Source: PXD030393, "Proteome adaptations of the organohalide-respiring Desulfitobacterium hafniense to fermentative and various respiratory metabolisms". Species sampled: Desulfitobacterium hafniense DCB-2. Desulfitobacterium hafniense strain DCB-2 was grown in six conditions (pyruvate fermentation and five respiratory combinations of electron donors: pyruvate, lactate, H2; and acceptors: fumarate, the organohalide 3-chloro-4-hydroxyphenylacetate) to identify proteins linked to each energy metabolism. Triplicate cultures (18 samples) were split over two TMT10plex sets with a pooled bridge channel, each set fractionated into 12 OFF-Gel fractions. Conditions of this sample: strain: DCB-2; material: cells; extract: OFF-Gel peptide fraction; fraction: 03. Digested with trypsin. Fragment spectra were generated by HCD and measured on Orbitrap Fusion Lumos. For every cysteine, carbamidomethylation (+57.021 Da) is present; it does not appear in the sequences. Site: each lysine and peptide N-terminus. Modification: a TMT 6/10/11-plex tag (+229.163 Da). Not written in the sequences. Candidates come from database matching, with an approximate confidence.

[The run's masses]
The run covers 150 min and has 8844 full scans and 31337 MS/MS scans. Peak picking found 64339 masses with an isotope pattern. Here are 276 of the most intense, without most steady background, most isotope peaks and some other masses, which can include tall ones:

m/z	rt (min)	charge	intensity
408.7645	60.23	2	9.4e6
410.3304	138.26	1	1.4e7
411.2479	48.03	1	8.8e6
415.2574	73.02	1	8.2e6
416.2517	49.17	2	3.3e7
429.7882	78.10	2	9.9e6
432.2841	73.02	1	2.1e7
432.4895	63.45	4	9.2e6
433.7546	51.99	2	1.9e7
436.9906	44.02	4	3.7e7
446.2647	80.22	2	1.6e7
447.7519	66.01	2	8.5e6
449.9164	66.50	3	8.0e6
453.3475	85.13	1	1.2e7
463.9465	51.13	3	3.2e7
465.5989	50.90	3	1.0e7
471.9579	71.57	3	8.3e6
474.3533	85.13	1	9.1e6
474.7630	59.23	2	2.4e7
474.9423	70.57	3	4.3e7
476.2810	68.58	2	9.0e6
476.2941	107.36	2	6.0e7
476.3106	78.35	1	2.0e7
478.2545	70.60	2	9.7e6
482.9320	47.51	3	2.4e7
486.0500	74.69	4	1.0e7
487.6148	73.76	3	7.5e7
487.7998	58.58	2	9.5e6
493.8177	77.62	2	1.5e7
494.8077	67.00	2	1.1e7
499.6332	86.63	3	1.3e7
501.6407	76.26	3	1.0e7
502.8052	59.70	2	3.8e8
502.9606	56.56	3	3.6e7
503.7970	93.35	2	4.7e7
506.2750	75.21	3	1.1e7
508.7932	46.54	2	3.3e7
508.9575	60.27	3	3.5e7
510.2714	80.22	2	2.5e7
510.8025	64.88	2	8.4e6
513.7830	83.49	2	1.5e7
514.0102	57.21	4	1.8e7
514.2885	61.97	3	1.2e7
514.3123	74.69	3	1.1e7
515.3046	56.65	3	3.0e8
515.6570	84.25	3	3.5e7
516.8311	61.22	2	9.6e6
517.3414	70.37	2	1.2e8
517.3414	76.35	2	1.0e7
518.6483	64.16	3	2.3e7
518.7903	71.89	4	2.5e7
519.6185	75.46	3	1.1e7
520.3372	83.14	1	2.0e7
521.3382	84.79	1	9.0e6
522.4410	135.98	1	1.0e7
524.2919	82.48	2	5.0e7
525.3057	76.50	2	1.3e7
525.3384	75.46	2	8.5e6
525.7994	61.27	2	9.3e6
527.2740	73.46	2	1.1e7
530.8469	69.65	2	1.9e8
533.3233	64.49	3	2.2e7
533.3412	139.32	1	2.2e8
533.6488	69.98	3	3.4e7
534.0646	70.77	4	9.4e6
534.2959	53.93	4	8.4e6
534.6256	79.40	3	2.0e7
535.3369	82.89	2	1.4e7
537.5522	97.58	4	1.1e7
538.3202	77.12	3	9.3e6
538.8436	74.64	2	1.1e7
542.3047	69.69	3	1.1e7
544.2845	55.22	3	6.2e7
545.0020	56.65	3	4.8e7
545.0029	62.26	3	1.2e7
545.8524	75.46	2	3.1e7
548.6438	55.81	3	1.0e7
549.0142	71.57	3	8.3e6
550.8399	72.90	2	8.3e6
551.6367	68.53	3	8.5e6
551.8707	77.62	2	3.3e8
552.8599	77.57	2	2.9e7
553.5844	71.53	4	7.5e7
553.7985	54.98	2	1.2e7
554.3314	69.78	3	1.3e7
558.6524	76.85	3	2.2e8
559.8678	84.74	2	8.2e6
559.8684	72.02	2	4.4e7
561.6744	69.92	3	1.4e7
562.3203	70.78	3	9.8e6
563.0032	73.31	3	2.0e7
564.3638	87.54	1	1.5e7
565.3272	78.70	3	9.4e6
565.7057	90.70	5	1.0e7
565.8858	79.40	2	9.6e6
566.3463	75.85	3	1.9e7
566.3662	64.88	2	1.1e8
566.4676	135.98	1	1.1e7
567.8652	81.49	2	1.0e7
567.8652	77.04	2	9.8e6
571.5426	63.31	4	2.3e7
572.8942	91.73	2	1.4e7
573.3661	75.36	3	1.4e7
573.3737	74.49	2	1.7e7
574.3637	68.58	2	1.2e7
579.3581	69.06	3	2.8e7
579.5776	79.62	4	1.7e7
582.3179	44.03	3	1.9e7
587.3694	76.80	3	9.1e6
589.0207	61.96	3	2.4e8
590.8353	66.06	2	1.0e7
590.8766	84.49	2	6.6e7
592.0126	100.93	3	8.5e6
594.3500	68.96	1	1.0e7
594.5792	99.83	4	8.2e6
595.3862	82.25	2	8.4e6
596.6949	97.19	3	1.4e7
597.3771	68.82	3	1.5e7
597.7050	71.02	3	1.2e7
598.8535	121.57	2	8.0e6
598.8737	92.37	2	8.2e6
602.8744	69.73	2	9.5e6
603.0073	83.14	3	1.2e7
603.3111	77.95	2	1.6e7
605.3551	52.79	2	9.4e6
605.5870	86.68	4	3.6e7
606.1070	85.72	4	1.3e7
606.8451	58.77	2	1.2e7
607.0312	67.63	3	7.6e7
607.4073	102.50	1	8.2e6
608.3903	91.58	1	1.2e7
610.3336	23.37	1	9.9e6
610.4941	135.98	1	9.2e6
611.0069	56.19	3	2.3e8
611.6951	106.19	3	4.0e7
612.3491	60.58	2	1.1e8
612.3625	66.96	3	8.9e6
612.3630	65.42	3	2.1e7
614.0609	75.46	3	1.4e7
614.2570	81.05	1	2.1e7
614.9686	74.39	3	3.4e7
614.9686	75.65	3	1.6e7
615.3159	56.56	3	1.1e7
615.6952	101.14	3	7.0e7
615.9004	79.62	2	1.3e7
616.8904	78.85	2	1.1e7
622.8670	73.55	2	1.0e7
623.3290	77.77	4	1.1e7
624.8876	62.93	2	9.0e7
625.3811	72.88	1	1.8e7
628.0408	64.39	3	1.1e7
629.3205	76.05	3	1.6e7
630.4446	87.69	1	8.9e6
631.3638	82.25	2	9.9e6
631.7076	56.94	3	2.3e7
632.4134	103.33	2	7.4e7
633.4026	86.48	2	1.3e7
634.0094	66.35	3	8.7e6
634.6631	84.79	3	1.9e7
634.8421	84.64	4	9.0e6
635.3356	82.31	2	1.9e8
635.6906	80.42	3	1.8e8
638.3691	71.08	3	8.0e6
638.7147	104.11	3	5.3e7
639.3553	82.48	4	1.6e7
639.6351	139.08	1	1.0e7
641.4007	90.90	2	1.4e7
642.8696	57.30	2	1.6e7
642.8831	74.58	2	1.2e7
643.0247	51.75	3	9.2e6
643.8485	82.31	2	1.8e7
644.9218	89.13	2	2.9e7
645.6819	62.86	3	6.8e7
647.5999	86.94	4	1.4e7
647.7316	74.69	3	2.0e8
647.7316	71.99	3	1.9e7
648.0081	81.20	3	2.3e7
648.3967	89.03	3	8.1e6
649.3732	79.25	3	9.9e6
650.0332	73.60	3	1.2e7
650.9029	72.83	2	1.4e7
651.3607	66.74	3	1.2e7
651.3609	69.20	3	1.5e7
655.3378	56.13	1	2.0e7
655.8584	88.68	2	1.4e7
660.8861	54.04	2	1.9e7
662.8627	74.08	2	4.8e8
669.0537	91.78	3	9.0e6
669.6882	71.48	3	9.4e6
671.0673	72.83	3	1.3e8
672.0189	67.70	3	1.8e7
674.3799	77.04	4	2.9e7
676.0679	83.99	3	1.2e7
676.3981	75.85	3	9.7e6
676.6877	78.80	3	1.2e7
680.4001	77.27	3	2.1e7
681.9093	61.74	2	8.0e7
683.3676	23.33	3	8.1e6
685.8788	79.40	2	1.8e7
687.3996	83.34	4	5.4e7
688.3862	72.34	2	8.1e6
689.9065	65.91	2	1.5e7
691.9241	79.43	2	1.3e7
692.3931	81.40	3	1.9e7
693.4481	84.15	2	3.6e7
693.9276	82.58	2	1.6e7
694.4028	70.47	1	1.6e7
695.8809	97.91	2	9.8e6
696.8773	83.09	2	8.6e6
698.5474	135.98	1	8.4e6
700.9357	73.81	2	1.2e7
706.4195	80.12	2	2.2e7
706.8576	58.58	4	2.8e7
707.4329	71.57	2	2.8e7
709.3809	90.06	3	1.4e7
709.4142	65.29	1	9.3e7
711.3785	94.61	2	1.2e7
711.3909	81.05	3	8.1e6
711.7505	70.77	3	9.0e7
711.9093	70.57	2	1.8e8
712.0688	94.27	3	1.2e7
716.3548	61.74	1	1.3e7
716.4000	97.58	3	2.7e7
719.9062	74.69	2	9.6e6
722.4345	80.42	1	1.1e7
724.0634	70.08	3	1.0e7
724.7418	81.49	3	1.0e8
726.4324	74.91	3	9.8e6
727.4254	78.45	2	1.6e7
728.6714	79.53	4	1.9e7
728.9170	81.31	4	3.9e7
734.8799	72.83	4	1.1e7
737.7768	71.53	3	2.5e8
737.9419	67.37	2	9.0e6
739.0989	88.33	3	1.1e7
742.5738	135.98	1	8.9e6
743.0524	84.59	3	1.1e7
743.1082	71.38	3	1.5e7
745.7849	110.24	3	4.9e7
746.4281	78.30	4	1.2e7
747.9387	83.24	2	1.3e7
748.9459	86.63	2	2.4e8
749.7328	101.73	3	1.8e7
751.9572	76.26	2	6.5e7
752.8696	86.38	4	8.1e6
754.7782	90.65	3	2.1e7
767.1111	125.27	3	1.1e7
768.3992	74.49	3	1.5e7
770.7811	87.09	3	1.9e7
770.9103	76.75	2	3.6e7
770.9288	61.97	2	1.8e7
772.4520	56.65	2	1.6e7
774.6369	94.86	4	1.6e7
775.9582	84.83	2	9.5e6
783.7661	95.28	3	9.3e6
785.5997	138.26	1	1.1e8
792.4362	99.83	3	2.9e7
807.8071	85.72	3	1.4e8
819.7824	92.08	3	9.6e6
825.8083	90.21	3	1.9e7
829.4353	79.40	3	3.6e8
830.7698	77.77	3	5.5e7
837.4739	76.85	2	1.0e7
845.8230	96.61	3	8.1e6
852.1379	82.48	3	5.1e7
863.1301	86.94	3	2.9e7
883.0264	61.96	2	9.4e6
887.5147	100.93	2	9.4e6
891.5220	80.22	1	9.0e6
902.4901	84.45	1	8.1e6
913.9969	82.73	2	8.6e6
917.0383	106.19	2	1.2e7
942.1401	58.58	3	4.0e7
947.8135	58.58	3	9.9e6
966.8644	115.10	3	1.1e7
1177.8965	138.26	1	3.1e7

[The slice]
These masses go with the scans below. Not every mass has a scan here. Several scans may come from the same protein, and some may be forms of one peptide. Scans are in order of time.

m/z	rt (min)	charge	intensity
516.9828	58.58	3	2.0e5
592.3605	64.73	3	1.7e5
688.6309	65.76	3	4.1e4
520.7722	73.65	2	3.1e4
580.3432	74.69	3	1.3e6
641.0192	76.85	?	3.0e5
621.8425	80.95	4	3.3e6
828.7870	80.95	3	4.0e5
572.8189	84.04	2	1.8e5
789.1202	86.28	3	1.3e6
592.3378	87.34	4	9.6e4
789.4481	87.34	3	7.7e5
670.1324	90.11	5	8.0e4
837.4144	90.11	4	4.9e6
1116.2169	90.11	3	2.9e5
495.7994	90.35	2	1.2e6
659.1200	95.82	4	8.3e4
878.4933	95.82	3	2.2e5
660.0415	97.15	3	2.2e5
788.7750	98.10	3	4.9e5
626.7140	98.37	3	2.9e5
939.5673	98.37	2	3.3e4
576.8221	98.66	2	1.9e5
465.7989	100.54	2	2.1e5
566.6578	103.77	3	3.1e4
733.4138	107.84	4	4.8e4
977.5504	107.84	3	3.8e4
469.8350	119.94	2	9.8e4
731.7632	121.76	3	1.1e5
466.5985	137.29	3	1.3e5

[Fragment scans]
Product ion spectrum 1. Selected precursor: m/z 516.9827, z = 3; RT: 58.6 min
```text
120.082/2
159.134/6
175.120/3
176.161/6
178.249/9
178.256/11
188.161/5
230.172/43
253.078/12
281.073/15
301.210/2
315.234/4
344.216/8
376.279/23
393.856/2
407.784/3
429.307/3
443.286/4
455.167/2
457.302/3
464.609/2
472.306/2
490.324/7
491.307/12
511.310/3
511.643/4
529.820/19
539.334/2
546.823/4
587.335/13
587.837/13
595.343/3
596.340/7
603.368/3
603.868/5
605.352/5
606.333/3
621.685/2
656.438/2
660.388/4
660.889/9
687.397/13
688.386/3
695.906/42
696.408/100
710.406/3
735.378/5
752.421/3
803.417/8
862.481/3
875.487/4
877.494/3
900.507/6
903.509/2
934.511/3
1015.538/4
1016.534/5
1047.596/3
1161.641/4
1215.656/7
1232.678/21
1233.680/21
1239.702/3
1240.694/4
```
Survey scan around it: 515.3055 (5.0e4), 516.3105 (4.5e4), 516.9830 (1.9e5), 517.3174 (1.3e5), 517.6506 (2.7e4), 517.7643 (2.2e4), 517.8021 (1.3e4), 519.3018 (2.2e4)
What each peak is: 376.28 y1 +K, 491.31 y2 +D, 606.33 y3 +D, 735.38 y4 +E, 546.82 y5++ +K, 603.37 y6++ +L, 344.22 b1 +N, 457.30 b2 +L, 407.78 b3++ +K, 472.31 b4++ +E, 529.82 b5++ +D, 587.34 b6++ +D, 429.31 a2, 511.31 p-NH3+++, 230.17 intact tag, 511.64 p-NH3+++ iso1, 587.84 b6++ iso1
Proposed peptides:
1. NLKEDDK (0.99)
Source protein: Abi family protein (DSY0071, Q252D2)

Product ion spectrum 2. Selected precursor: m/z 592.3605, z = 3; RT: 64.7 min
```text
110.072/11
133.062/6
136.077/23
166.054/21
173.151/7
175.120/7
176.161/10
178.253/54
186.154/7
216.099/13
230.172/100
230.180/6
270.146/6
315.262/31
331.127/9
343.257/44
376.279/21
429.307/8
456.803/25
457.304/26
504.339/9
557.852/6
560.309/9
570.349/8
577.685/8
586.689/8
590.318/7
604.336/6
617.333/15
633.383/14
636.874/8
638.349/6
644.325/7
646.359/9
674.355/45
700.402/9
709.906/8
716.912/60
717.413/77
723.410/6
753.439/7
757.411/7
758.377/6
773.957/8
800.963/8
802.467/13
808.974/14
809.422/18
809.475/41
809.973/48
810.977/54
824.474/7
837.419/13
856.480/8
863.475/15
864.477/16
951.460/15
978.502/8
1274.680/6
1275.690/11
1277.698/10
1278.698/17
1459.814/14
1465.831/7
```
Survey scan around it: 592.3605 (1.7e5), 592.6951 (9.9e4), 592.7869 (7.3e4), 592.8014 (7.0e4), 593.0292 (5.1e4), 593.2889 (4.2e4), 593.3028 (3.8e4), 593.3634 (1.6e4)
What each peak is: 376.28 y1 +K, 504.34 y2 +Q, 633.38 y3 +E, 863.48 y5 +TE, 978.50 y6 +D, 716.91 y8++ +PK, 343.26 b1 +L, 456.80 b4++ +PKD, 700.40 b8++, 315.26 a1, 586.69 p-NH3+++, 570.35 int PKD, 230.17 intact tag, 457.30 b4++ iso1, 717.41 y8++ iso1, 864.48 y5 iso1
Proposed peptides:
1. LPKDTEEQK (0.90)
Source protein: Formiminotransferase-cyclodeaminase (Dhaf_3495, B8FQ52)

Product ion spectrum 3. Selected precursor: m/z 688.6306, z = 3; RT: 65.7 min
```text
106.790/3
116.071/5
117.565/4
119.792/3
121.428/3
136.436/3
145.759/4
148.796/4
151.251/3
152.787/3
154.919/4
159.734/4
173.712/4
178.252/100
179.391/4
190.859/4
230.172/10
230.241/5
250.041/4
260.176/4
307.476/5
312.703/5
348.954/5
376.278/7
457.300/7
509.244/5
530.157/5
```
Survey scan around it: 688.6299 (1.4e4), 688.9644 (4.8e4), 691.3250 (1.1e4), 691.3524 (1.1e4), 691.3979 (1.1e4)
What each peak is: none made
Proposed peptides: not identified

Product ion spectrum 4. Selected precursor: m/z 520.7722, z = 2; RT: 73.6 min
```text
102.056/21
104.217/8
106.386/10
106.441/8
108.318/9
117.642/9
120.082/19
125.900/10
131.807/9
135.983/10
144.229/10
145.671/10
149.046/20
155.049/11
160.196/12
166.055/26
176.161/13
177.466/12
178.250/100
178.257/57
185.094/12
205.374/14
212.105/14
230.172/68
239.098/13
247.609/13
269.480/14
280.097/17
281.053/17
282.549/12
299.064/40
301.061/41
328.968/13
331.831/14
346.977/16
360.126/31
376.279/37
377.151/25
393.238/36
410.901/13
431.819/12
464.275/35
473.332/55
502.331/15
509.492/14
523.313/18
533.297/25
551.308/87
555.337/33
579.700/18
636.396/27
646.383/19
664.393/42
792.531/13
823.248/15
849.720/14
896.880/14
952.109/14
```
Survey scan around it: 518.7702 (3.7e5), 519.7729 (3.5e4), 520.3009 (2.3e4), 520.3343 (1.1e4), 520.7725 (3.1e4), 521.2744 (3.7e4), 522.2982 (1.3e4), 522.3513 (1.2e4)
What each peak is: 166.06 y1 +M[Oxidation], 280.10 y2 +N, 377.15 y3 +P, 393.24 b1 +Y, 464.28 b2 +A, 551.31 b3 +S, 664.39 b4 +L, 102.06 y1-CH4SO, 360.13 y3-NH3, 533.30 b3-H2O, 646.38 b4-H2O, 523.31 a3, 636.40 a4, 230.17 intact tag
Proposed peptides:
1. YASLPNM[Oxidation] (0.99)
Source protein: Electron transfer flavoprotein small subunit (Dhaf_2776, B8FX81)

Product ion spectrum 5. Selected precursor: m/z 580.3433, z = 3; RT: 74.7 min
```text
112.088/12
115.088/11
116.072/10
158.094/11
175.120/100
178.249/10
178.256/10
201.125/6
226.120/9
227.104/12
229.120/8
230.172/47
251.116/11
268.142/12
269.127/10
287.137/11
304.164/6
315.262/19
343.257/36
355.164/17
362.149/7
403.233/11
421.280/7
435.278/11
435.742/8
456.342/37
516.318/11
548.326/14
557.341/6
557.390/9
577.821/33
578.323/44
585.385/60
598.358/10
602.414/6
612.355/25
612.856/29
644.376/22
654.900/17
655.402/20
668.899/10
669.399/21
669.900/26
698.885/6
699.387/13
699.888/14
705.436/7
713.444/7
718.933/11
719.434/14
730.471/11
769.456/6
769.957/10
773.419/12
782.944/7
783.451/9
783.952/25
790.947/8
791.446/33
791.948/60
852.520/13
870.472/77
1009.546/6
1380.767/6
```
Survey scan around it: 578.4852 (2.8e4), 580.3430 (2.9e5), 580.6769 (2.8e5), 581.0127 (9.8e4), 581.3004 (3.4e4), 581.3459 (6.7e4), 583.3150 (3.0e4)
What each peak is: 175.12 y1 +R, 304.16 y2 +E, 403.23 y3 +V, 516.32 y4 +I, 644.38 y5 +Q, 773.42 y6 +E, 870.47 y7 +P, 435.74 y7++, 577.82 y9++ +QR, 698.89 y11++ +LE, 343.26 b1 +I, 456.34 b2 +L, 585.39 b3 +E, 713.44 b4 +Q, 435.28 b5++ +R, 548.33 b7++ +PE, 612.36 b8++ +Q, 668.90 b9++ +I, 158.09 y1-NH3, 287.14 y2-NH3, 1009.55 y8-NH3, 852.52 b5-NH3, 315.26 a1, 557.39 a3, 201.13 int VE-CO, 227.10 int PE, 229.12 int VE, 355.16 int PEQ, 112.09 immonium R-NH3, 230.17 intact tag, 578.32 y9++ iso1, 612.86 b8++ iso1
Proposed peptides:
1. ILEQRPEQIVER (0.99)
Source protein: Permease (Dhaf_0047, B8FY11)

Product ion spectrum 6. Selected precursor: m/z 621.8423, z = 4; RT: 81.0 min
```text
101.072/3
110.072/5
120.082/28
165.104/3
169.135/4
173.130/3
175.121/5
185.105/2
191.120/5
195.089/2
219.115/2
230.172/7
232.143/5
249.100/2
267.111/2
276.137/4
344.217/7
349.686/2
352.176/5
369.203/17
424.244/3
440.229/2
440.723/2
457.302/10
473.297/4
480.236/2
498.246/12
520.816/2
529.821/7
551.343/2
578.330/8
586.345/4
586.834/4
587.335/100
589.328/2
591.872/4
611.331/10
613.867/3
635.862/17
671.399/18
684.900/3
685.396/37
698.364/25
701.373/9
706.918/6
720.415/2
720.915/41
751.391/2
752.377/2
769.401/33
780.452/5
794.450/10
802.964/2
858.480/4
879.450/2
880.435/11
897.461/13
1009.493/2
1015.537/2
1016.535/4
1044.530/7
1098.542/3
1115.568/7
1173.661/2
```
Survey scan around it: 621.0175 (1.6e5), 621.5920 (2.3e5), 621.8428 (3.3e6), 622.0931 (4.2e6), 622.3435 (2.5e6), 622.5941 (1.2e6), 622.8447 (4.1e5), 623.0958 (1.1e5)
What each peak is: 175.12 y1 +R, 232.14 y2 +G, 369.20 y3 +H, 185.11 y3++, 498.25 y4 +E, 611.33 y5 +L, 698.36 y6 +S, 349.69 y6++, 769.40 y7 +A, 897.46 y8 +Q, 1044.53 y9 +F, 1115.57 y10 +A, 344.22 b1 +N, 457.30 b2 +L, 586.35 b3 +E, 701.37 b4 +D, 529.82 b5++ +K, 1173.66 b6 +D, 587.34 b6++, 635.86 b7++ +P, 685.40 b8++ +V, 720.92 b9++ +A, 794.45 b10++ +F, 858.48 b11++ +Q, 352.18 y3-NH3, 480.24 y4-H2O, 751.39 y7-H2O, 752.38 y7-NH3, 879.45 y8-H2O, 880.44 y8-NH3, 440.23 y8-H2O++, 440.72 y8-NH3++, 1098.54 y10-NH3, 520.82 b5-H2O++, 578.33 b6-H2O++, 191.12 int AF-CO, 195.09 int HG, 219.12 int AF, 249.10 int EH-H2O, 267.11 int EH, 276.14 int FQ, 473.30 int DK, 101.07 immonium Q, 110.07 immonium H, 120.08 immonium F, 230.17 intact tag
Proposed peptides:
1. NLEDKDPVAFQASLEHGR (0.99)
Source protein: Glycosyl transferase family 2 (Dhaf_4180, B8FTU6)

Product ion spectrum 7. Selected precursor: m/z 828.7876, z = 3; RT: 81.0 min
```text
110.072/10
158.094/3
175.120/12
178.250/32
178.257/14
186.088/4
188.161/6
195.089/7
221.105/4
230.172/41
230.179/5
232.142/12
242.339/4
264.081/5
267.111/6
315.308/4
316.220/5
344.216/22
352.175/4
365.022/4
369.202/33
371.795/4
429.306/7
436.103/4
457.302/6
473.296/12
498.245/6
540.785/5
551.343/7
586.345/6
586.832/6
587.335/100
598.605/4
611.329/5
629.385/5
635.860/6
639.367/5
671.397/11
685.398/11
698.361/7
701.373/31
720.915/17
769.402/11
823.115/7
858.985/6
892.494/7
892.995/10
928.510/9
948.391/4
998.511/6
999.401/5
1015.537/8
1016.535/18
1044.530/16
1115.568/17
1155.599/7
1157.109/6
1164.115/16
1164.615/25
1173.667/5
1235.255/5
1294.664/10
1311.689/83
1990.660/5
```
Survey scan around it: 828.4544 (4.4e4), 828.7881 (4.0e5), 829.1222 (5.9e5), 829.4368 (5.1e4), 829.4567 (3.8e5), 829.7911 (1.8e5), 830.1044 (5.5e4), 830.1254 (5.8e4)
The same neutral mass as scan 6, at another charge and at about the same time. Recurring here: scan 6's y2, y3, y4, y5, y6, y7, y9 and y10.
What each peak is: 175.12 y1 +R, 232.14 y2 +G, 369.20 y3 +H, 498.25 y4 +E, 611.33 y5 +L, 698.36 y6 +S, 769.40 y7 +A, 1044.53 y9 +FQ, 1115.57 y10 +A, 1311.69 y12 +PV, 892.49 y14++ +KD, 344.22 b1 +N, 457.30 b2 +L, 586.35 b3 +E, 701.37 b4 +D, 1173.67 b6 +KD, 587.34 b6++, 635.86 b7++ +P, 685.40 b8++ +V, 720.92 b9++ +A, 158.09 y1-NH3, 352.18 y3-NH3, 1294.66 y12-NH3, 928.51 b13-H2O++, 316.22 a1, 429.31 a2, 823.12 p-NH3+++, 195.09 int HG, 267.11 int EH, 473.30 int DK, 110.07 immonium H, 230.17 intact tag, 893.00 y14++ iso1
Proposed peptides:
1. NLEDKDPVAFQASLEHGR (0.99)
Source protein: Glycosyl transferase family 2 (Dhaf_4180, B8FTU6)

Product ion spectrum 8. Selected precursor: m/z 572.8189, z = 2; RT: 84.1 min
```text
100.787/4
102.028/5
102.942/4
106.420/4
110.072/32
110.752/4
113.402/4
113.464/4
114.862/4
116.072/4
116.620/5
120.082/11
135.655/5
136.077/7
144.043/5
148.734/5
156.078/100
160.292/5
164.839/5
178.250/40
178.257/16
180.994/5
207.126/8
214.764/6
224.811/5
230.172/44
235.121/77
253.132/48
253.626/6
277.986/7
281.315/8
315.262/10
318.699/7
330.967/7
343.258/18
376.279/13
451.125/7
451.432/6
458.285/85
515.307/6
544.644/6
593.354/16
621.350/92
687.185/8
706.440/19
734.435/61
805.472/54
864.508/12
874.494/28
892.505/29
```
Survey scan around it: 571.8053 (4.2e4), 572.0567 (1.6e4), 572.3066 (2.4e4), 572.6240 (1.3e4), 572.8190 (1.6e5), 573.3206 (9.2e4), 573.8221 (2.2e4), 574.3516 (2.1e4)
What each peak is: 156.08 y1 +H, 253.13 y2 +P, 343.26 b1 +L, 458.29 b2 +D, 621.35 b3 +Y, 734.44 b4 +L, 805.47 b5 +A, 892.51 b6 +S, 235.12 y2-H2O, 874.49 b6-H2O, 315.26 a1, 593.35 a3, 706.44 a4, 864.51 a6, 110.07 immonium H, 136.08 immonium Y, 230.17 intact tag
Proposed peptides:
1. LDYLASPH (0.99)
Source protein: NADH-quinone oxidoreductase subunit D (nuoD, Q24UB8)

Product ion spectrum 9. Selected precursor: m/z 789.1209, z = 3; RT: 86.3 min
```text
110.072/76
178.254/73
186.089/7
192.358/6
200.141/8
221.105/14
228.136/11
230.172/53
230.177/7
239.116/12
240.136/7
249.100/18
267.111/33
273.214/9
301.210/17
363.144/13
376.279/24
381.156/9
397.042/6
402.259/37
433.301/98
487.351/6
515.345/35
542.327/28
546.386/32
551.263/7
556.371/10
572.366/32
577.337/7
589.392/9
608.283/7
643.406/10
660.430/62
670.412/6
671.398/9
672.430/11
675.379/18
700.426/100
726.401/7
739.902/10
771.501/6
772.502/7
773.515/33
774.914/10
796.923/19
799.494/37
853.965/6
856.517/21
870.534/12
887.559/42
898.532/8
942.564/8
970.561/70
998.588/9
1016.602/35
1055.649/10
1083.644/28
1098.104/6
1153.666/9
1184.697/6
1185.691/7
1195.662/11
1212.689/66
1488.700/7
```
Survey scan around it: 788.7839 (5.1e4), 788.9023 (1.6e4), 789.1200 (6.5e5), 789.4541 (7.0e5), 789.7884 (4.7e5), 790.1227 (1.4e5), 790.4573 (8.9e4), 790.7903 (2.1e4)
What each peak is: 376.28 y1 +K, 433.30 y2 +G, 546.39 y3 +I, 660.43 y4 +N, 773.52 y5 +I, 887.56 y6 +N, 1016.60 y7 +E, 1153.67 y8 +H, 577.34 y8++, 301.21 b1 +A, 402.26 b2 +T, 515.35 b3 +I, 572.37 b4 +G, 700.43 b5 +Q, 799.49 b6 +V, 856.52 b7 +G, 970.56 b8 +N, 1083.64 b9 +L, 1212.69 b10 +E, 675.38 b11++ +H, 739.90 b12++ +E, 796.92 b13++ +N, 643.41 y4-NH3, 870.53 y6-NH3, 998.59 y7-H2O, 1195.66 b10-NH3, 273.21 a1, 487.35 a3, 672.43 a5, 771.50 a6, 942.56 a8, 1055.65 a9, 1184.70 a10, 186.09 int GQ, 200.14 int QV-CO, 228.14 int QV, 239.12 int EH-CO, 249.10 int EH-H2O, 267.11 int EH, 363.14 int HEN-H2O, 381.16 int HEN, 110.07 immonium H, 230.17 intact tag, 1185.69 a10 iso1
Proposed peptides:
1. ATIGQVGNLEHENINIGK (0.99)
Source protein: Large ribosomal subunit protein uL2 (rplB, B8G1W9)

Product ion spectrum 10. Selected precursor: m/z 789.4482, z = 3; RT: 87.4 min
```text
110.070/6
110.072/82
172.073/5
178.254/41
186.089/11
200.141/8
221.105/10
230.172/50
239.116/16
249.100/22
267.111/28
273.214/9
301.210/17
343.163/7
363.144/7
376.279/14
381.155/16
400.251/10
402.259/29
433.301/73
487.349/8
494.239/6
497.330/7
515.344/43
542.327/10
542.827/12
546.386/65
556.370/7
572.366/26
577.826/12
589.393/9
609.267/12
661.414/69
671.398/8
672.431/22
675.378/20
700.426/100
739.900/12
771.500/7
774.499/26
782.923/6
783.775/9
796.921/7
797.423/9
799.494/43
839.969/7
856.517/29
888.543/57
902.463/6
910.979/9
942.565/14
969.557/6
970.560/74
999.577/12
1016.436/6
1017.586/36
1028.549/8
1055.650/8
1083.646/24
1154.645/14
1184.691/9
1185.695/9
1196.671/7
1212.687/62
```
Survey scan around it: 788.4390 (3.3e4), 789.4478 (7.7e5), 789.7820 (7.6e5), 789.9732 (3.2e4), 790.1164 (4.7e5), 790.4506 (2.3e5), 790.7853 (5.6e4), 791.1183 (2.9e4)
Relative to scan 9, this peptide measures about 0.98 Da heavier. Recurring here: that scan's b9, b10, b11++, b12++, b13++, y1, y2 and y3. Shifted by that mass: scan 9's y4 to 661.41, y5 to 774.50, y6 to 888.54, y7 to 1017.59, y8 to 1154.65.
What each peak is: 376.28 y1 +K, 433.30 y2 +G, 546.39 y3 +I, 661.41 y4 +N[Deamidated], 774.50 y5 +I, 888.54 y6 +N, 1017.59 y7 +E, 1154.65 y8 +H, 577.83 y8++, 301.21 b1 +A, 402.26 b2 +T, 515.34 b3 +I, 572.37 b4 +G, 700.43 b5 +Q, 799.49 b6 +V, 856.52 b7 +G, 970.56 b8 +N, 1083.65 b9 +L, 1212.69 b10 +E, 675.38 b11++ +H, 739.90 b12++ +E, 796.92 b13++ +N, 910.98 b15++ +IN[Deamidated], 999.58 y7-H2O, 497.33 b3-H2O, 902.46 b15-NH3++, 273.21 a1, 487.35 a3, 672.43 a5, 771.50 a6, 942.57 a8, 1055.65 a9, 1184.69 a10, 783.78 p-NH3+++, 172.07 int GN, 186.09 int GQ, 239.12 int EH-CO, 249.10 int EH-H2O, 267.11 int EH, 343.16 int NIN[Deamidated], 363.14 int HEN-H2O, 381.16 int HEN, 494.24 int NLEH, 110.07 immonium H, 230.17 intact tag, 797.42 b13++ iso1, 1185.70 a10 iso1
Proposed peptides:
1. ATIGQVGNLEHENIN[Deamidated]IGK (0.99)
Source protein: Large ribosomal subunit protein uL2 (rplB, B8G1W9)

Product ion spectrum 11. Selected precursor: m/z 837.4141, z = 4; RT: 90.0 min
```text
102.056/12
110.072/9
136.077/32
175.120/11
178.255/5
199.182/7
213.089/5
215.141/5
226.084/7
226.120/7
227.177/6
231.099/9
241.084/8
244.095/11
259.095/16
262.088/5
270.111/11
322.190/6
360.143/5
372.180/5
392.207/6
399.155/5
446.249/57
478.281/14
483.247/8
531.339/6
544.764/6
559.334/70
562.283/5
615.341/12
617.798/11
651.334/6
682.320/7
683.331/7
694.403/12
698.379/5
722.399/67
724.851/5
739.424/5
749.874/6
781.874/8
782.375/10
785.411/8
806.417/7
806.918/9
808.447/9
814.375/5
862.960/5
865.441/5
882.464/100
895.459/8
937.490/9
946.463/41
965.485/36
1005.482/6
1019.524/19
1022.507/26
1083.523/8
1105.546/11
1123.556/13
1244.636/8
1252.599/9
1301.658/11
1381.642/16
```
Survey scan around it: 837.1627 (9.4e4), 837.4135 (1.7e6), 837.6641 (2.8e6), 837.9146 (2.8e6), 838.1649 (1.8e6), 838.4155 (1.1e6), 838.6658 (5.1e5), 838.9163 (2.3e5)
What each peak is: 175.12 y1 +R, 322.19 y2 +F, 478.28 y4 +GV, 615.34 y5 +H, 946.46 y8 +PSM[Oxidation], 1083.52 y9 +H, 683.33 y12++ +GPQ, 446.25 b2 +TD, 559.33 b3 +L, 722.40 b4 +Y, 965.49 b6 +NE, 1022.51 b7 +G, 1123.56 b8 +T, 1252.60 b9 +E, 1381.64 b10 +E, 698.38 y6-CH4SO, 785.41 y7-CH4SO, 882.46 y8-CH4SO, 1019.52 y9-CH4SO, 1244.64 y11-CH4SO, 1301.66 y12-CH4SO, 651.33 y12-CH4SO++, 1005.48 b7-NH3, 1105.55 b8-H2O, 531.34 a3, 694.40 a4, 937.49 a6, 199.18 int LL-CO, 213.09 int TE-H2O, 226.08 int NE-H2O, 226.12 int PQ, 227.18 int LL, 231.10 int TE, 241.08 int EE-H2O, 244.10 int NE, 259.10 int EE, 262.09 int NM[Oxidation], 360.14 int TEE, 372.18 int EEL, 102.06 immonium E, 110.07 immonium H, 136.08 immonium Y
Proposed peptides:
1. TDLYNEGTEELLLNM[Oxidation]GPQHPSM[Oxidation]HGVFR (0.99)
Source protein: a variant or close relative of NADH-quinone oxidoreductase subunit D (nuoD, Q24UB8)

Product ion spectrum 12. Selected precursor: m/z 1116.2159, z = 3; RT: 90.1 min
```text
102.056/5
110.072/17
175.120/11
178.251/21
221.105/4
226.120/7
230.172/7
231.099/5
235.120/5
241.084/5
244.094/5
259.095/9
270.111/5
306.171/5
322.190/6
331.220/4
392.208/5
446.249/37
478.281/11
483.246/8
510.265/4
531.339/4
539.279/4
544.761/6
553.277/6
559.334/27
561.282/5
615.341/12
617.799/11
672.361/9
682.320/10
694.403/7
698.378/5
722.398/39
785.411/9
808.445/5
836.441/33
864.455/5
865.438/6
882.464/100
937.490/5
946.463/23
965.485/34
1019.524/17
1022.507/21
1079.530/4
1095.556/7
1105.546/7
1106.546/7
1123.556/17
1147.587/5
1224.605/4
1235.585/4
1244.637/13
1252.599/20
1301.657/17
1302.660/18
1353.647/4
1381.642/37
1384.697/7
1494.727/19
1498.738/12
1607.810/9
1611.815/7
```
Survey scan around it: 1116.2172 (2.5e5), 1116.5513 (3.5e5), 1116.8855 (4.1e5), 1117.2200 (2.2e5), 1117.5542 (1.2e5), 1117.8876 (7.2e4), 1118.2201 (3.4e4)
Same neutral mass as scan 11, at another charge and at about the same time. Recurring here: scan 11's b8, b9, b10, y1, y2, y4, y5 and y8.
What each peak is: 175.12 y1 +R, 322.19 y2 +F, 478.28 y4 +GV, 615.34 y5 +H, 946.46 y8 +PSM[Oxidation], 331.22 b1 +T, 446.25 b2 +D, 559.33 b3 +L, 722.40 b4 +Y, 836.44 b5 +N, 965.49 b6 +E, 1022.51 b7 +G, 1123.56 b8 +T, 1252.60 b9 +E, 1381.64 b10 +E, 1494.73 b11 +L, 1607.81 b12 +L, 698.38 y6-CH4SO, 785.41 y7-CH4SO, 882.46 y8-CH4SO, 1019.52 y9-CH4SO, 1147.59 y10-CH4SO, 1244.64 y11-CH4SO, 1301.66 y12-CH4SO, 1105.55 b8-H2O, 531.34 a3, 694.40 a4, 808.45 a5, 937.49 a6, 1095.56 a8, 1224.61 a9, 1353.65 a10, 226.12 int PQ, 231.10 int TE, 235.12 int HP, 241.08 int EE-H2O, 244.09 int NE, 259.10 int EE, 102.06 immonium E, 110.07 immonium H, 230.17 intact tag, 1106.55 b8-H2O iso1, 1302.66 y12-CH4SO iso1
Proposed peptides:
1. TDLYNEGTEELLLNM[Oxidation]GPQHPSM[Oxidation]HGVFR (0.99)
Source protein: a variant or close relative of NADH-quinone oxidoreductase subunit D (nuoD, Q24UB8)

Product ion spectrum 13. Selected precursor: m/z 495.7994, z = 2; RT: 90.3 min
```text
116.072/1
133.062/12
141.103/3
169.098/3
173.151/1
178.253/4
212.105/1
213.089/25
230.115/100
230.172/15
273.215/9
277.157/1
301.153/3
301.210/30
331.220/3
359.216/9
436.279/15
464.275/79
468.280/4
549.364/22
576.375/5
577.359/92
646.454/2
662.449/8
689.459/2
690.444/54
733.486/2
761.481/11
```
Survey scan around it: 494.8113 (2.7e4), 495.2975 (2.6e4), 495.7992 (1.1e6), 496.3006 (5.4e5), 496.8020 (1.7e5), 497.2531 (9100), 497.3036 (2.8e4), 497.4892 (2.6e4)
What each peak is: 133.06 y1 +N, 230.12 y2 +P, 301.15 y3 +A, 301.21 b1 +A, 464.28 b2 +Y, 577.36 b3 +I, 690.44 b4 +L, 761.48 b5 +A, 212.11 y2-H2O, 213.09 y2-NH3, 273.22 a1, 436.28 a2, 549.36 a3, 662.45 a4, 733.49 a5, 141.10 int AP-CO, 169.10 int AP, 277.16 int YI, 230.17 intact tag
Proposed peptides:
1. AYILAPN (0.99)
Source protein: Large ribosomal subunit protein uL2 (rplB, B8G1W9)

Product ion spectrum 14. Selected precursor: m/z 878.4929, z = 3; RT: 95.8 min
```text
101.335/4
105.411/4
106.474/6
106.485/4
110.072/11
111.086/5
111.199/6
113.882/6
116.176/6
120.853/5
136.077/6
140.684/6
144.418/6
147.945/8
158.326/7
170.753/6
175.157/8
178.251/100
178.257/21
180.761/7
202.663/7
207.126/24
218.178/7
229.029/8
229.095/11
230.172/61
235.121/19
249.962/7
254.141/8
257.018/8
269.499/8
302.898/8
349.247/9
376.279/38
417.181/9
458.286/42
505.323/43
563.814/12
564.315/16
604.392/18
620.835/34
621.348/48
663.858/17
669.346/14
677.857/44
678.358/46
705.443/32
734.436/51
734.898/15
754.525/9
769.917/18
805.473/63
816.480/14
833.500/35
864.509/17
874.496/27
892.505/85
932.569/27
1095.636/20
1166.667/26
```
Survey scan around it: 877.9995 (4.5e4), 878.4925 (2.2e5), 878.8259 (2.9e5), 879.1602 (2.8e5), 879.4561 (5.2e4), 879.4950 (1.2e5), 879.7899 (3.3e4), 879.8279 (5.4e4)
Relative to scan 8, this peptide measures about 1488.83 Da heavier. Recurring here: scan 8's b2, b3, b4, b5 and b6.
What each peak is: 376.28 y1 +K, 505.32 y2 +E, 604.39 y3 +V, 705.44 y4 +T, 833.50 y5 +Q, 932.57 y6 +V, 1095.64 y7 +Y, 1166.67 y8 +A, 458.29 b2 +LD, 621.35 b3 +Y, 734.44 b4 +L, 805.47 b5 +A, 892.51 b6 +S, 563.81 b8++ +PH, 620.84 b9++ +N, 677.86 b10++ +N, 769.92 b12++ +LA, 816.48 y5-NH3, 874.50 b6-H2O, 669.35 b10-NH3++, 864.51 a6, 207.13 int PH-CO, 229.10 int NN, 235.12 int PH, 110.07 immonium H, 136.08 immonium Y, 230.17 intact tag, 564.32 b8++ iso1, 678.36 b10++ iso1
Proposed peptides:
1. LDYLASPHNNLAYVQTVEK (0.99)
Source protein: NADH-quinone oxidoreductase subunit D (nuoD, Q24UB8)

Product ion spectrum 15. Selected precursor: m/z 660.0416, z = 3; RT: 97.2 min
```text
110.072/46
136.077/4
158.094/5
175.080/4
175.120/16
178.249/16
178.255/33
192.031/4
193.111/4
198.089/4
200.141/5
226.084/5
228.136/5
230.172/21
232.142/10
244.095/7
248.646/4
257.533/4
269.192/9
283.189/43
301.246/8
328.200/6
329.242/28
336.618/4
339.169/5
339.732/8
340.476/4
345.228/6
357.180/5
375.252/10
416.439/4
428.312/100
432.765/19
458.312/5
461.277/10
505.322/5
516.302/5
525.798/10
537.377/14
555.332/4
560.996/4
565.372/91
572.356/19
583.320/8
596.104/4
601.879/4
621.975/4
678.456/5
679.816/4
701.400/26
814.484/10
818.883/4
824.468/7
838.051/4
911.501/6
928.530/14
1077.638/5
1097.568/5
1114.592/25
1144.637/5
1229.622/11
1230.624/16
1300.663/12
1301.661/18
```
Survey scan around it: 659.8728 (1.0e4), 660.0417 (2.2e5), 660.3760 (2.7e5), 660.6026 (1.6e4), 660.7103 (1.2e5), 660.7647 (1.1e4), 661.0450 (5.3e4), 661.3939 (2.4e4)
What each peak is: 175.12 y1 +R, 232.14 y2 +G, 345.23 y3 +L, 458.31 y4 +L, 572.36 y5 +N, 701.40 y6 +E, 814.48 y7 +I, 928.53 y8 +N, 1114.59 y10 +GE, 1229.62 y11 +D, 1300.66 y12 +A, 329.24 b1 +V, 428.31 b2 +V, 565.37 b3 +H, 283.19 b3++, 678.46 b4 +I, 339.73 b4++, 375.25 b5++ +A, 432.77 b6++ +D, 461.28 b7++ +G, 525.80 b8++ +E, 158.09 y1-NH3, 328.20 y3-NH3, 555.33 y5-NH3, 911.50 y8-NH3, 1097.57 y10-NH3, 301.25 a1, 537.38 a3, 200.14 int NI-CO, 226.08 int EN-H2O, 228.14 int NI, 244.10 int EN, 339.17 int ENI-H2O, 357.18 int ENI, 110.07 immonium H, 230.17 intact tag, 1230.62 y11 iso1, 1301.66 y12 iso1
Proposed peptides:
1. VVHIADGENIENLLGR (0.99)
Source protein: Permease (Dhaf_0047, B8FY11)

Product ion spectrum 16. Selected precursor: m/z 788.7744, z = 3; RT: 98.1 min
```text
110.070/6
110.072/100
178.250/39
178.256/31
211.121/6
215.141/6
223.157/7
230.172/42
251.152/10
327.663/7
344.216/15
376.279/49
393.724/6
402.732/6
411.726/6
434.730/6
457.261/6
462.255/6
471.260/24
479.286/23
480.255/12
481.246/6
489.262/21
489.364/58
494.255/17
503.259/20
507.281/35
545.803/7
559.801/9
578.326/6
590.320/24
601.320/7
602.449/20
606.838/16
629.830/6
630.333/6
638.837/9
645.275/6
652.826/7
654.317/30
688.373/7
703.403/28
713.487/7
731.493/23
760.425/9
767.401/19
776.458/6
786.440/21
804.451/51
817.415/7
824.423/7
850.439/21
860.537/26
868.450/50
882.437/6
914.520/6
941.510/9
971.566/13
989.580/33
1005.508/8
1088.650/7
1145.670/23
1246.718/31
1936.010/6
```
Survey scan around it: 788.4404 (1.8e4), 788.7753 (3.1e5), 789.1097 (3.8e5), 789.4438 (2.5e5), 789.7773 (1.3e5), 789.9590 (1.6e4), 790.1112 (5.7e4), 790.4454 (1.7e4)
What each peak is: 376.28 y1 +K, 489.36 y2 +L, 602.45 y3 +I, 731.49 y4 +E, 860.54 y5 +E, 989.58 y6 +E, 1088.65 y7 +V, 1145.67 y8 +G, 1246.72 y9 +T, 344.22 b1 +N, 507.28 b2 +Y, 654.32 b3 +M[Oxidation], 767.40 b4 +L, 868.45 b5 +T, 1005.51 b6 +H, 503.26 b6++, 559.80 b7++ +L, 638.84 b9++ +TG, 688.37 b10++ +V, 817.42 b12++ +EE, 713.49 y4-H2O, 971.57 y6-H2O, 590.32 b3-CH4SO, 703.40 b4-CH4SO, 804.45 b5-CH4SO, 850.44 b5-H2O, 941.51 b6-CH4SO, 494.26 b6-H2O++, 601.32 b8-H2O++, 629.83 b9-H2O++, 479.29 a2, 215.14 int LT, 223.16 int HL-CO, 251.15 int HL, 110.07 immonium H, 230.17 intact tag, 630.33 b9-H2O++ iso1
Proposed peptides:
1. NYM[Oxidation]LTHLTGVEEEILK (0.99)
Source protein: GntR domain protein (Dhaf_3404, B8FPJ0)

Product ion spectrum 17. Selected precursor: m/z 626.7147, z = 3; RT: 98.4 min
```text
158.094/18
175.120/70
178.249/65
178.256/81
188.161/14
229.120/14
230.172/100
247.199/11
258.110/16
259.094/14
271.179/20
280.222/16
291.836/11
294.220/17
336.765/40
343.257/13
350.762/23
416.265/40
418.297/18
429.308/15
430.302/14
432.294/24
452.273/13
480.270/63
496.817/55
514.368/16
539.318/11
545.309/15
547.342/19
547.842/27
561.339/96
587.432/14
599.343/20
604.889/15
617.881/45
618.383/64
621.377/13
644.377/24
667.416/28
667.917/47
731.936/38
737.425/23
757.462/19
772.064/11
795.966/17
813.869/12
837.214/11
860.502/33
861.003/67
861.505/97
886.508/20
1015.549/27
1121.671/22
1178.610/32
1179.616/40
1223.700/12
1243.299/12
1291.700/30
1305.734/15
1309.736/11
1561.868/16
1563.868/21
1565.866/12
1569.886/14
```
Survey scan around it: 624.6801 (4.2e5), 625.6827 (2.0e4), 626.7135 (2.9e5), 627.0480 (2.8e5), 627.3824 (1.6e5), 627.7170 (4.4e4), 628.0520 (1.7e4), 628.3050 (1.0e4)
What each peak is: 175.12 y1 +R, 416.27 y3 +QI, 545.31 y4 +E, 644.38 y5 +V, 757.46 y6 +I, 886.51 y7 +E, 1015.55 y8 +E, 1178.61 y9 +Y, 1291.70 y10 +I, 587.43 b1 +K, 294.22 b1++, 350.76 b2++ +I, 432.29 b3++ +Y, 496.82 b4++ +E, 1121.67 b5 +E, 561.34 b5++, 617.88 b6++ +I, 667.42 b7++ +V, 731.94 b8++ +E, 795.97 b9++ +Q, 158.09 y1-NH3, 271.18 y2-NH3, 230.17 intact tag, 618.38 b6++ iso1, 1179.62 y9 iso1
Proposed peptides:
1. KIYEEIVEQIR (0.99)
Source protein: GntR domain protein (Dhaf_3404, B8FPJ0)

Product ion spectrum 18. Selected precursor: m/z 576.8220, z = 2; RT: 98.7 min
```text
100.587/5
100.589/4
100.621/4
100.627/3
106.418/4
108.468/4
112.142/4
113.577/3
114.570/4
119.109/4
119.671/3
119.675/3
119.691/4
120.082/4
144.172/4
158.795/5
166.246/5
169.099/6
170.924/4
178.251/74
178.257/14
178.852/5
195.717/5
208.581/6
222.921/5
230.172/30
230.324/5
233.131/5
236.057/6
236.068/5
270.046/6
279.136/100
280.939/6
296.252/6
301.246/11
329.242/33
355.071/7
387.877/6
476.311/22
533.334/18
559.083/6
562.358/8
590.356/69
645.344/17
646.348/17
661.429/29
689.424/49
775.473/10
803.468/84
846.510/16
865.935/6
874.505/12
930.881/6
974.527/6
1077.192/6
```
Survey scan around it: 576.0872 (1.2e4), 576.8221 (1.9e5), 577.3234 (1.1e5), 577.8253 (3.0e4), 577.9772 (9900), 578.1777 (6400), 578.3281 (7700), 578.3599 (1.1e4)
What each peak is: 279.14 y2 +PY, 329.24 b1 +V, 476.31 b2 +F, 533.33 b3 +G, 590.36 b4 +G, 689.42 b5 +V, 803.47 b6 +N, 874.51 b7 +A, 301.25 a1, 562.36 a4, 661.43 a5, 775.47 a6, 846.51 a7, 169.10 int AP, 120.08 immonium F, 230.17 intact tag
Proposed peptides:
1. VFGGVNAPY (0.99)
Source protein: LL-diaminopimelate aminotransferase (dapL, Q18T09)

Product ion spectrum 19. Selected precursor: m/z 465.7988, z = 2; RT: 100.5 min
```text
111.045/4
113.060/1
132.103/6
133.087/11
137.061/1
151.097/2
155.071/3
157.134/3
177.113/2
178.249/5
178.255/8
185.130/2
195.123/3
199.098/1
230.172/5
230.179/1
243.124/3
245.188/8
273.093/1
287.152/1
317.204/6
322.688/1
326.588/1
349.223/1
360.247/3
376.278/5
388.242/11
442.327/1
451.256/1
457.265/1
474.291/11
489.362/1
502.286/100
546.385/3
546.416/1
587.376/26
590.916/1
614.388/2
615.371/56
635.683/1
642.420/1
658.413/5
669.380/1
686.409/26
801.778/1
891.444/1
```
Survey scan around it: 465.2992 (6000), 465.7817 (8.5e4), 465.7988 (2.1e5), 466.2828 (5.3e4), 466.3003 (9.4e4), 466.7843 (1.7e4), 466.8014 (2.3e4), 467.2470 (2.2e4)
What each peak is: 132.10 y1 +L, 245.19 y2 +L, 614.39 y6, 317.20 b1 +S, 388.24 b2 +A, 502.29 b3 +N, 615.37 b4 +I, 686.41 b5 +A, 669.38 b5-NH3, 360.25 a2, 474.29 a3, 587.38 a4, 658.41 a5, 157.13 int IA-CO, 185.13 int IA, 230.17 intact tag
Proposed peptides:
1. SANIALL (0.98)
Source protein: Large ribosomal subunit protein uL2 (rplB, B8G1W9)

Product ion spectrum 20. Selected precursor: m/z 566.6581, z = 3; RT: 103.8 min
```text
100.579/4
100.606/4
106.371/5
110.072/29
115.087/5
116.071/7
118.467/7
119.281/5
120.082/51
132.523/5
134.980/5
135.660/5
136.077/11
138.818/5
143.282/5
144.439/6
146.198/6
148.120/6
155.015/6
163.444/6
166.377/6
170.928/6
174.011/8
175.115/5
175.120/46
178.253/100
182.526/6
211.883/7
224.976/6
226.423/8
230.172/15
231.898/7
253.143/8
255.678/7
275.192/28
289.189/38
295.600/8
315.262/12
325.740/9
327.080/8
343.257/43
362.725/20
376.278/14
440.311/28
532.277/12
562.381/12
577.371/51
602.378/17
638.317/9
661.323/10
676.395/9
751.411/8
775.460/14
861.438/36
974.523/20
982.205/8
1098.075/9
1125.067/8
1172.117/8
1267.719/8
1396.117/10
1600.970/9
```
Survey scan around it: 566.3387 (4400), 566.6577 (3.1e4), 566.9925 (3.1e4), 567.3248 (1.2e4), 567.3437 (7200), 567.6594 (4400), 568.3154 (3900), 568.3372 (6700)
What each peak is: 175.12 y1 +R, 532.28 y4 +ELD, 661.32 y5 +E, 861.44 y7 +SL, 974.52 y8 +L, 343.26 b1 +L, 440.31 b2 +P, 577.37 b3 +H, 289.19 b3++, 362.73 b4++ +F, 315.26 a1, 110.07 immonium H, 120.08 immonium F, 230.17 intact tag
Proposed peptides:
1. LPHFLSLEELDR (0.99)
Source protein: Tyrosine recombinase XerC (xerC, B8FRH1)

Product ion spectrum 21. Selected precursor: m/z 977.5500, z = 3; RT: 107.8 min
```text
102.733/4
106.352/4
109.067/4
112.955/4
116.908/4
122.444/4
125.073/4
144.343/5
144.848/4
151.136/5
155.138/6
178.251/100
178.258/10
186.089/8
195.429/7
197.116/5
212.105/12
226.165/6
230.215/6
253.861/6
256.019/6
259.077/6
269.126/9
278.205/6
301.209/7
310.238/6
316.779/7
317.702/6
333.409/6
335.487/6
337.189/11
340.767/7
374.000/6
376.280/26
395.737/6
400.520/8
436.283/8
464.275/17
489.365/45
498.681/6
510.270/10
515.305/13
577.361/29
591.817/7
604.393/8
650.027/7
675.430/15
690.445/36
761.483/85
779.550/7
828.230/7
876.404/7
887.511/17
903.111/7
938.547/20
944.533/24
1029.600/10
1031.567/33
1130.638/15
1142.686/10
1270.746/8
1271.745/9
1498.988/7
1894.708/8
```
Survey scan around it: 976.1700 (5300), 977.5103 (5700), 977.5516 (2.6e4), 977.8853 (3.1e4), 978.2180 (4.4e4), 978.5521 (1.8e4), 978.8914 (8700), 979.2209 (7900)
Against scan 13, this peptide measures about 1940.04 Da heavier. The peaks in common include scan 13's b1, b2, b3, b4 and b5.
What each peak is: 376.28 y1 +K, 489.37 y2 +I, 604.39 y3 +D, 675.43 y4 +A, 887.51 y6 +PD, 944.53 y7 +G, 1031.57 y8 +S, 1130.64 y9 +V, 301.21 b1 +A, 464.28 b2 +Y, 577.36 b3 +I, 690.45 b4 +L, 761.48 b5 +A, 1029.60 b8 +PNG, 1142.69 b9 +L, 1270.75 b10 +Q, 436.28 a2, 186.09 int GQ, 212.11 int PN, 269.13 int PNG, 510.27 int PNGLQ, 1271.75 b10 iso1
Proposed peptides:
1. AYILAPNGLQVGQM[Oxidation]VVSGPDADIK (0.99)
Source protein: Large ribosomal subunit protein uL2 (rplB, B8G1W9)

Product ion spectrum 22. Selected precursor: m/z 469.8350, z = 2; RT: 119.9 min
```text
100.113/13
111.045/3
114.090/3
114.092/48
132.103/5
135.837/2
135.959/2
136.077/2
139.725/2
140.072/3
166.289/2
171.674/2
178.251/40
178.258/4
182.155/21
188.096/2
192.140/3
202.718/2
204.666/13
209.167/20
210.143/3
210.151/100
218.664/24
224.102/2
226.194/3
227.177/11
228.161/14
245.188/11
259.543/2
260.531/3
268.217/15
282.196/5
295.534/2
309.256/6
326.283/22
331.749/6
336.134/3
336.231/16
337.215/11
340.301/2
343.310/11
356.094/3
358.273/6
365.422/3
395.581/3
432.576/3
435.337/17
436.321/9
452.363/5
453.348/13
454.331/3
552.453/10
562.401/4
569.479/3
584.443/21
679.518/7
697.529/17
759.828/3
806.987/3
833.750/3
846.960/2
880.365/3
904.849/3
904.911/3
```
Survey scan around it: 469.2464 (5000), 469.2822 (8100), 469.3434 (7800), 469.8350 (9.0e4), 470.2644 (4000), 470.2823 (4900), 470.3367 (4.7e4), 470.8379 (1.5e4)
What each peak is: none made
Proposed peptides: none found

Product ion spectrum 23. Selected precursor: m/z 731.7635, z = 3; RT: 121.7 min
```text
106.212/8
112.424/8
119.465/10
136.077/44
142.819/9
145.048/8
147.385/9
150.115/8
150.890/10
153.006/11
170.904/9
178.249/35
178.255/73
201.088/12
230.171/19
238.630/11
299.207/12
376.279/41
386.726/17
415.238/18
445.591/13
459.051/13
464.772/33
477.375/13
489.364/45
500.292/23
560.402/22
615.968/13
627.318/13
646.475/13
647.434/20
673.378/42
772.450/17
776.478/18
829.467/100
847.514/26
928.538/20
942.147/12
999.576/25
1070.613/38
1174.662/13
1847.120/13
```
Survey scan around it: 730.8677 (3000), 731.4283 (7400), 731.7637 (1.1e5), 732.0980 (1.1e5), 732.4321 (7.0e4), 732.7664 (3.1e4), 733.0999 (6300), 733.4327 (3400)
What each peak is: 376.28 y1 +K, 489.36 y2 +L, 560.40 y3 +A, 647.43 y4 +S, 776.48 y5 +E, 847.51 y6 +A, 673.38 b5, 772.45 b6 +V, 829.47 b7 +G, 928.54 b8 +V, 999.58 b9 +A, 1070.61 b10 +A, 201.09 int AE, 136.08 immonium Y, 230.17 intact tag
Proposed peptides:
1. GAISDVGVAAYLAESALK (0.99)
Source protein: Formiminotransferase-cyclodeaminase (Dhaf_3495, B8FQ52)

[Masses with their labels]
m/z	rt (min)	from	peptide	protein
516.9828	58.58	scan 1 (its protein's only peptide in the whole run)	NLKEDDK	Abi family protein (Q252D2) (rests on one peptide)
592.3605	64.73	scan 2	LPKDTEEQK	Formiminotransferase-cyclodeaminase (B8FQ52)
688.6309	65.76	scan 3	unknown	-
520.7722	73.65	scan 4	YASLPNM[Oxidation]	Electron transfer flavoprotein small subunit (B8FX81)
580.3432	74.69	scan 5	ILEQRPEQIVER	Permease (B8FY11)
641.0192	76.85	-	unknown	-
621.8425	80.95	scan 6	NLEDKDPVAFQASLEHGR	Glycosyl transferase family 2 (B8FTU6)
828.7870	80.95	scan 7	NLEDKDPVAFQASLEHGR	Glycosyl transferase family 2 (B8FTU6)
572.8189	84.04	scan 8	LDYLASPH	nuoD
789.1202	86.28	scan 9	ATIGQVGNLEHENINIGK	rplB
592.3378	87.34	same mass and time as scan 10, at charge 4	ATIGQVGNLEHENIN[Deamidated]IGK	rplB
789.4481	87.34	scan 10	ATIGQVGNLEHENIN[Deamidated]IGK	rplB
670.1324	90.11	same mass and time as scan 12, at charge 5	TDLYNEGTEELLLNM[Oxidation]GPQHPSM[Oxidation]HGVFR	a variant or close relative of nuoD
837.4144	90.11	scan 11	TDLYNEGTEELLLNM[Oxidation]GPQHPSM[Oxidation]HGVFR	a variant or close relative of nuoD
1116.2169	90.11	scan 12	TDLYNEGTEELLLNM[Oxidation]GPQHPSM[Oxidation]HGVFR	a variant or close relative of nuoD
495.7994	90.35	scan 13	AYILAPN	rplB
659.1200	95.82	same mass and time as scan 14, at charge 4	LDYLASPHNNLAYVQTVEK	nuoD
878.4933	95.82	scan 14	LDYLASPHNNLAYVQTVEK	nuoD
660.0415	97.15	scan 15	VVHIADGENIENLLGR	Permease (B8FY11)
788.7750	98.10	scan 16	NYM[Oxidation]LTHLTGVEEEILK	GntR domain protein (B8FPJ0)
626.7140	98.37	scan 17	KIYEEIVEQIR	GntR domain protein (B8FPJ0)
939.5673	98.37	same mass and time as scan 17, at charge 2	KIYEEIVEQIR	GntR domain protein (B8FPJ0)
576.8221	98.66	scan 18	VFGGVNAPY	dapL
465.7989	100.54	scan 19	SANIALL	rplB
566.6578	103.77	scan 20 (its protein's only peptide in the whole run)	LPHFLSLEELDR	xerC (rests on one peptide)
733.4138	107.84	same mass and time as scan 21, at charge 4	AYILAPNGLQVGQM[Oxidation]VVSGPDADIK	rplB
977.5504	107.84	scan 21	AYILAPNGLQVGQM[Oxidation]VVSGPDADIK	rplB
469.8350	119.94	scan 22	unknown	-
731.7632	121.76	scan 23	GAISDVGVAAYLAESALK	Formiminotransferase-cyclodeaminase (B8FQ52)
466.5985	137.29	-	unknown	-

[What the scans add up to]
- Scans 2 and 23: 2 peptides of Formiminotransferase-cyclodeaminase (Dhaf_3495, B8FQ52). These scans cover residues 96-104 and 146-163 of its 211 residues.
- Scans 5 and 15: 2 peptides of Permease (Dhaf_0047, B8FY11). These scans cover residues 62-73 and 117-132 of its 524 residues.
- Scans 8, 11, 12 and 14: 3 peptides of NADH-quinone oxidoreductase subunit D (nuoD, Q24UB8) or of its close relatives.
- Scans 9, 10, 13, 19 and 21: 4 peptides of Large ribosomal subunit protein uL2 (rplB, B8G1W9). These scans cover residues 88-94, 102-125 and 190-207 of its 276 residues.
- Scans 16 and 17: 2 peptides of GntR domain protein (Dhaf_3404, B8FPJ0). These scans cover residues 10-20 and 217-232 of its 245 residues.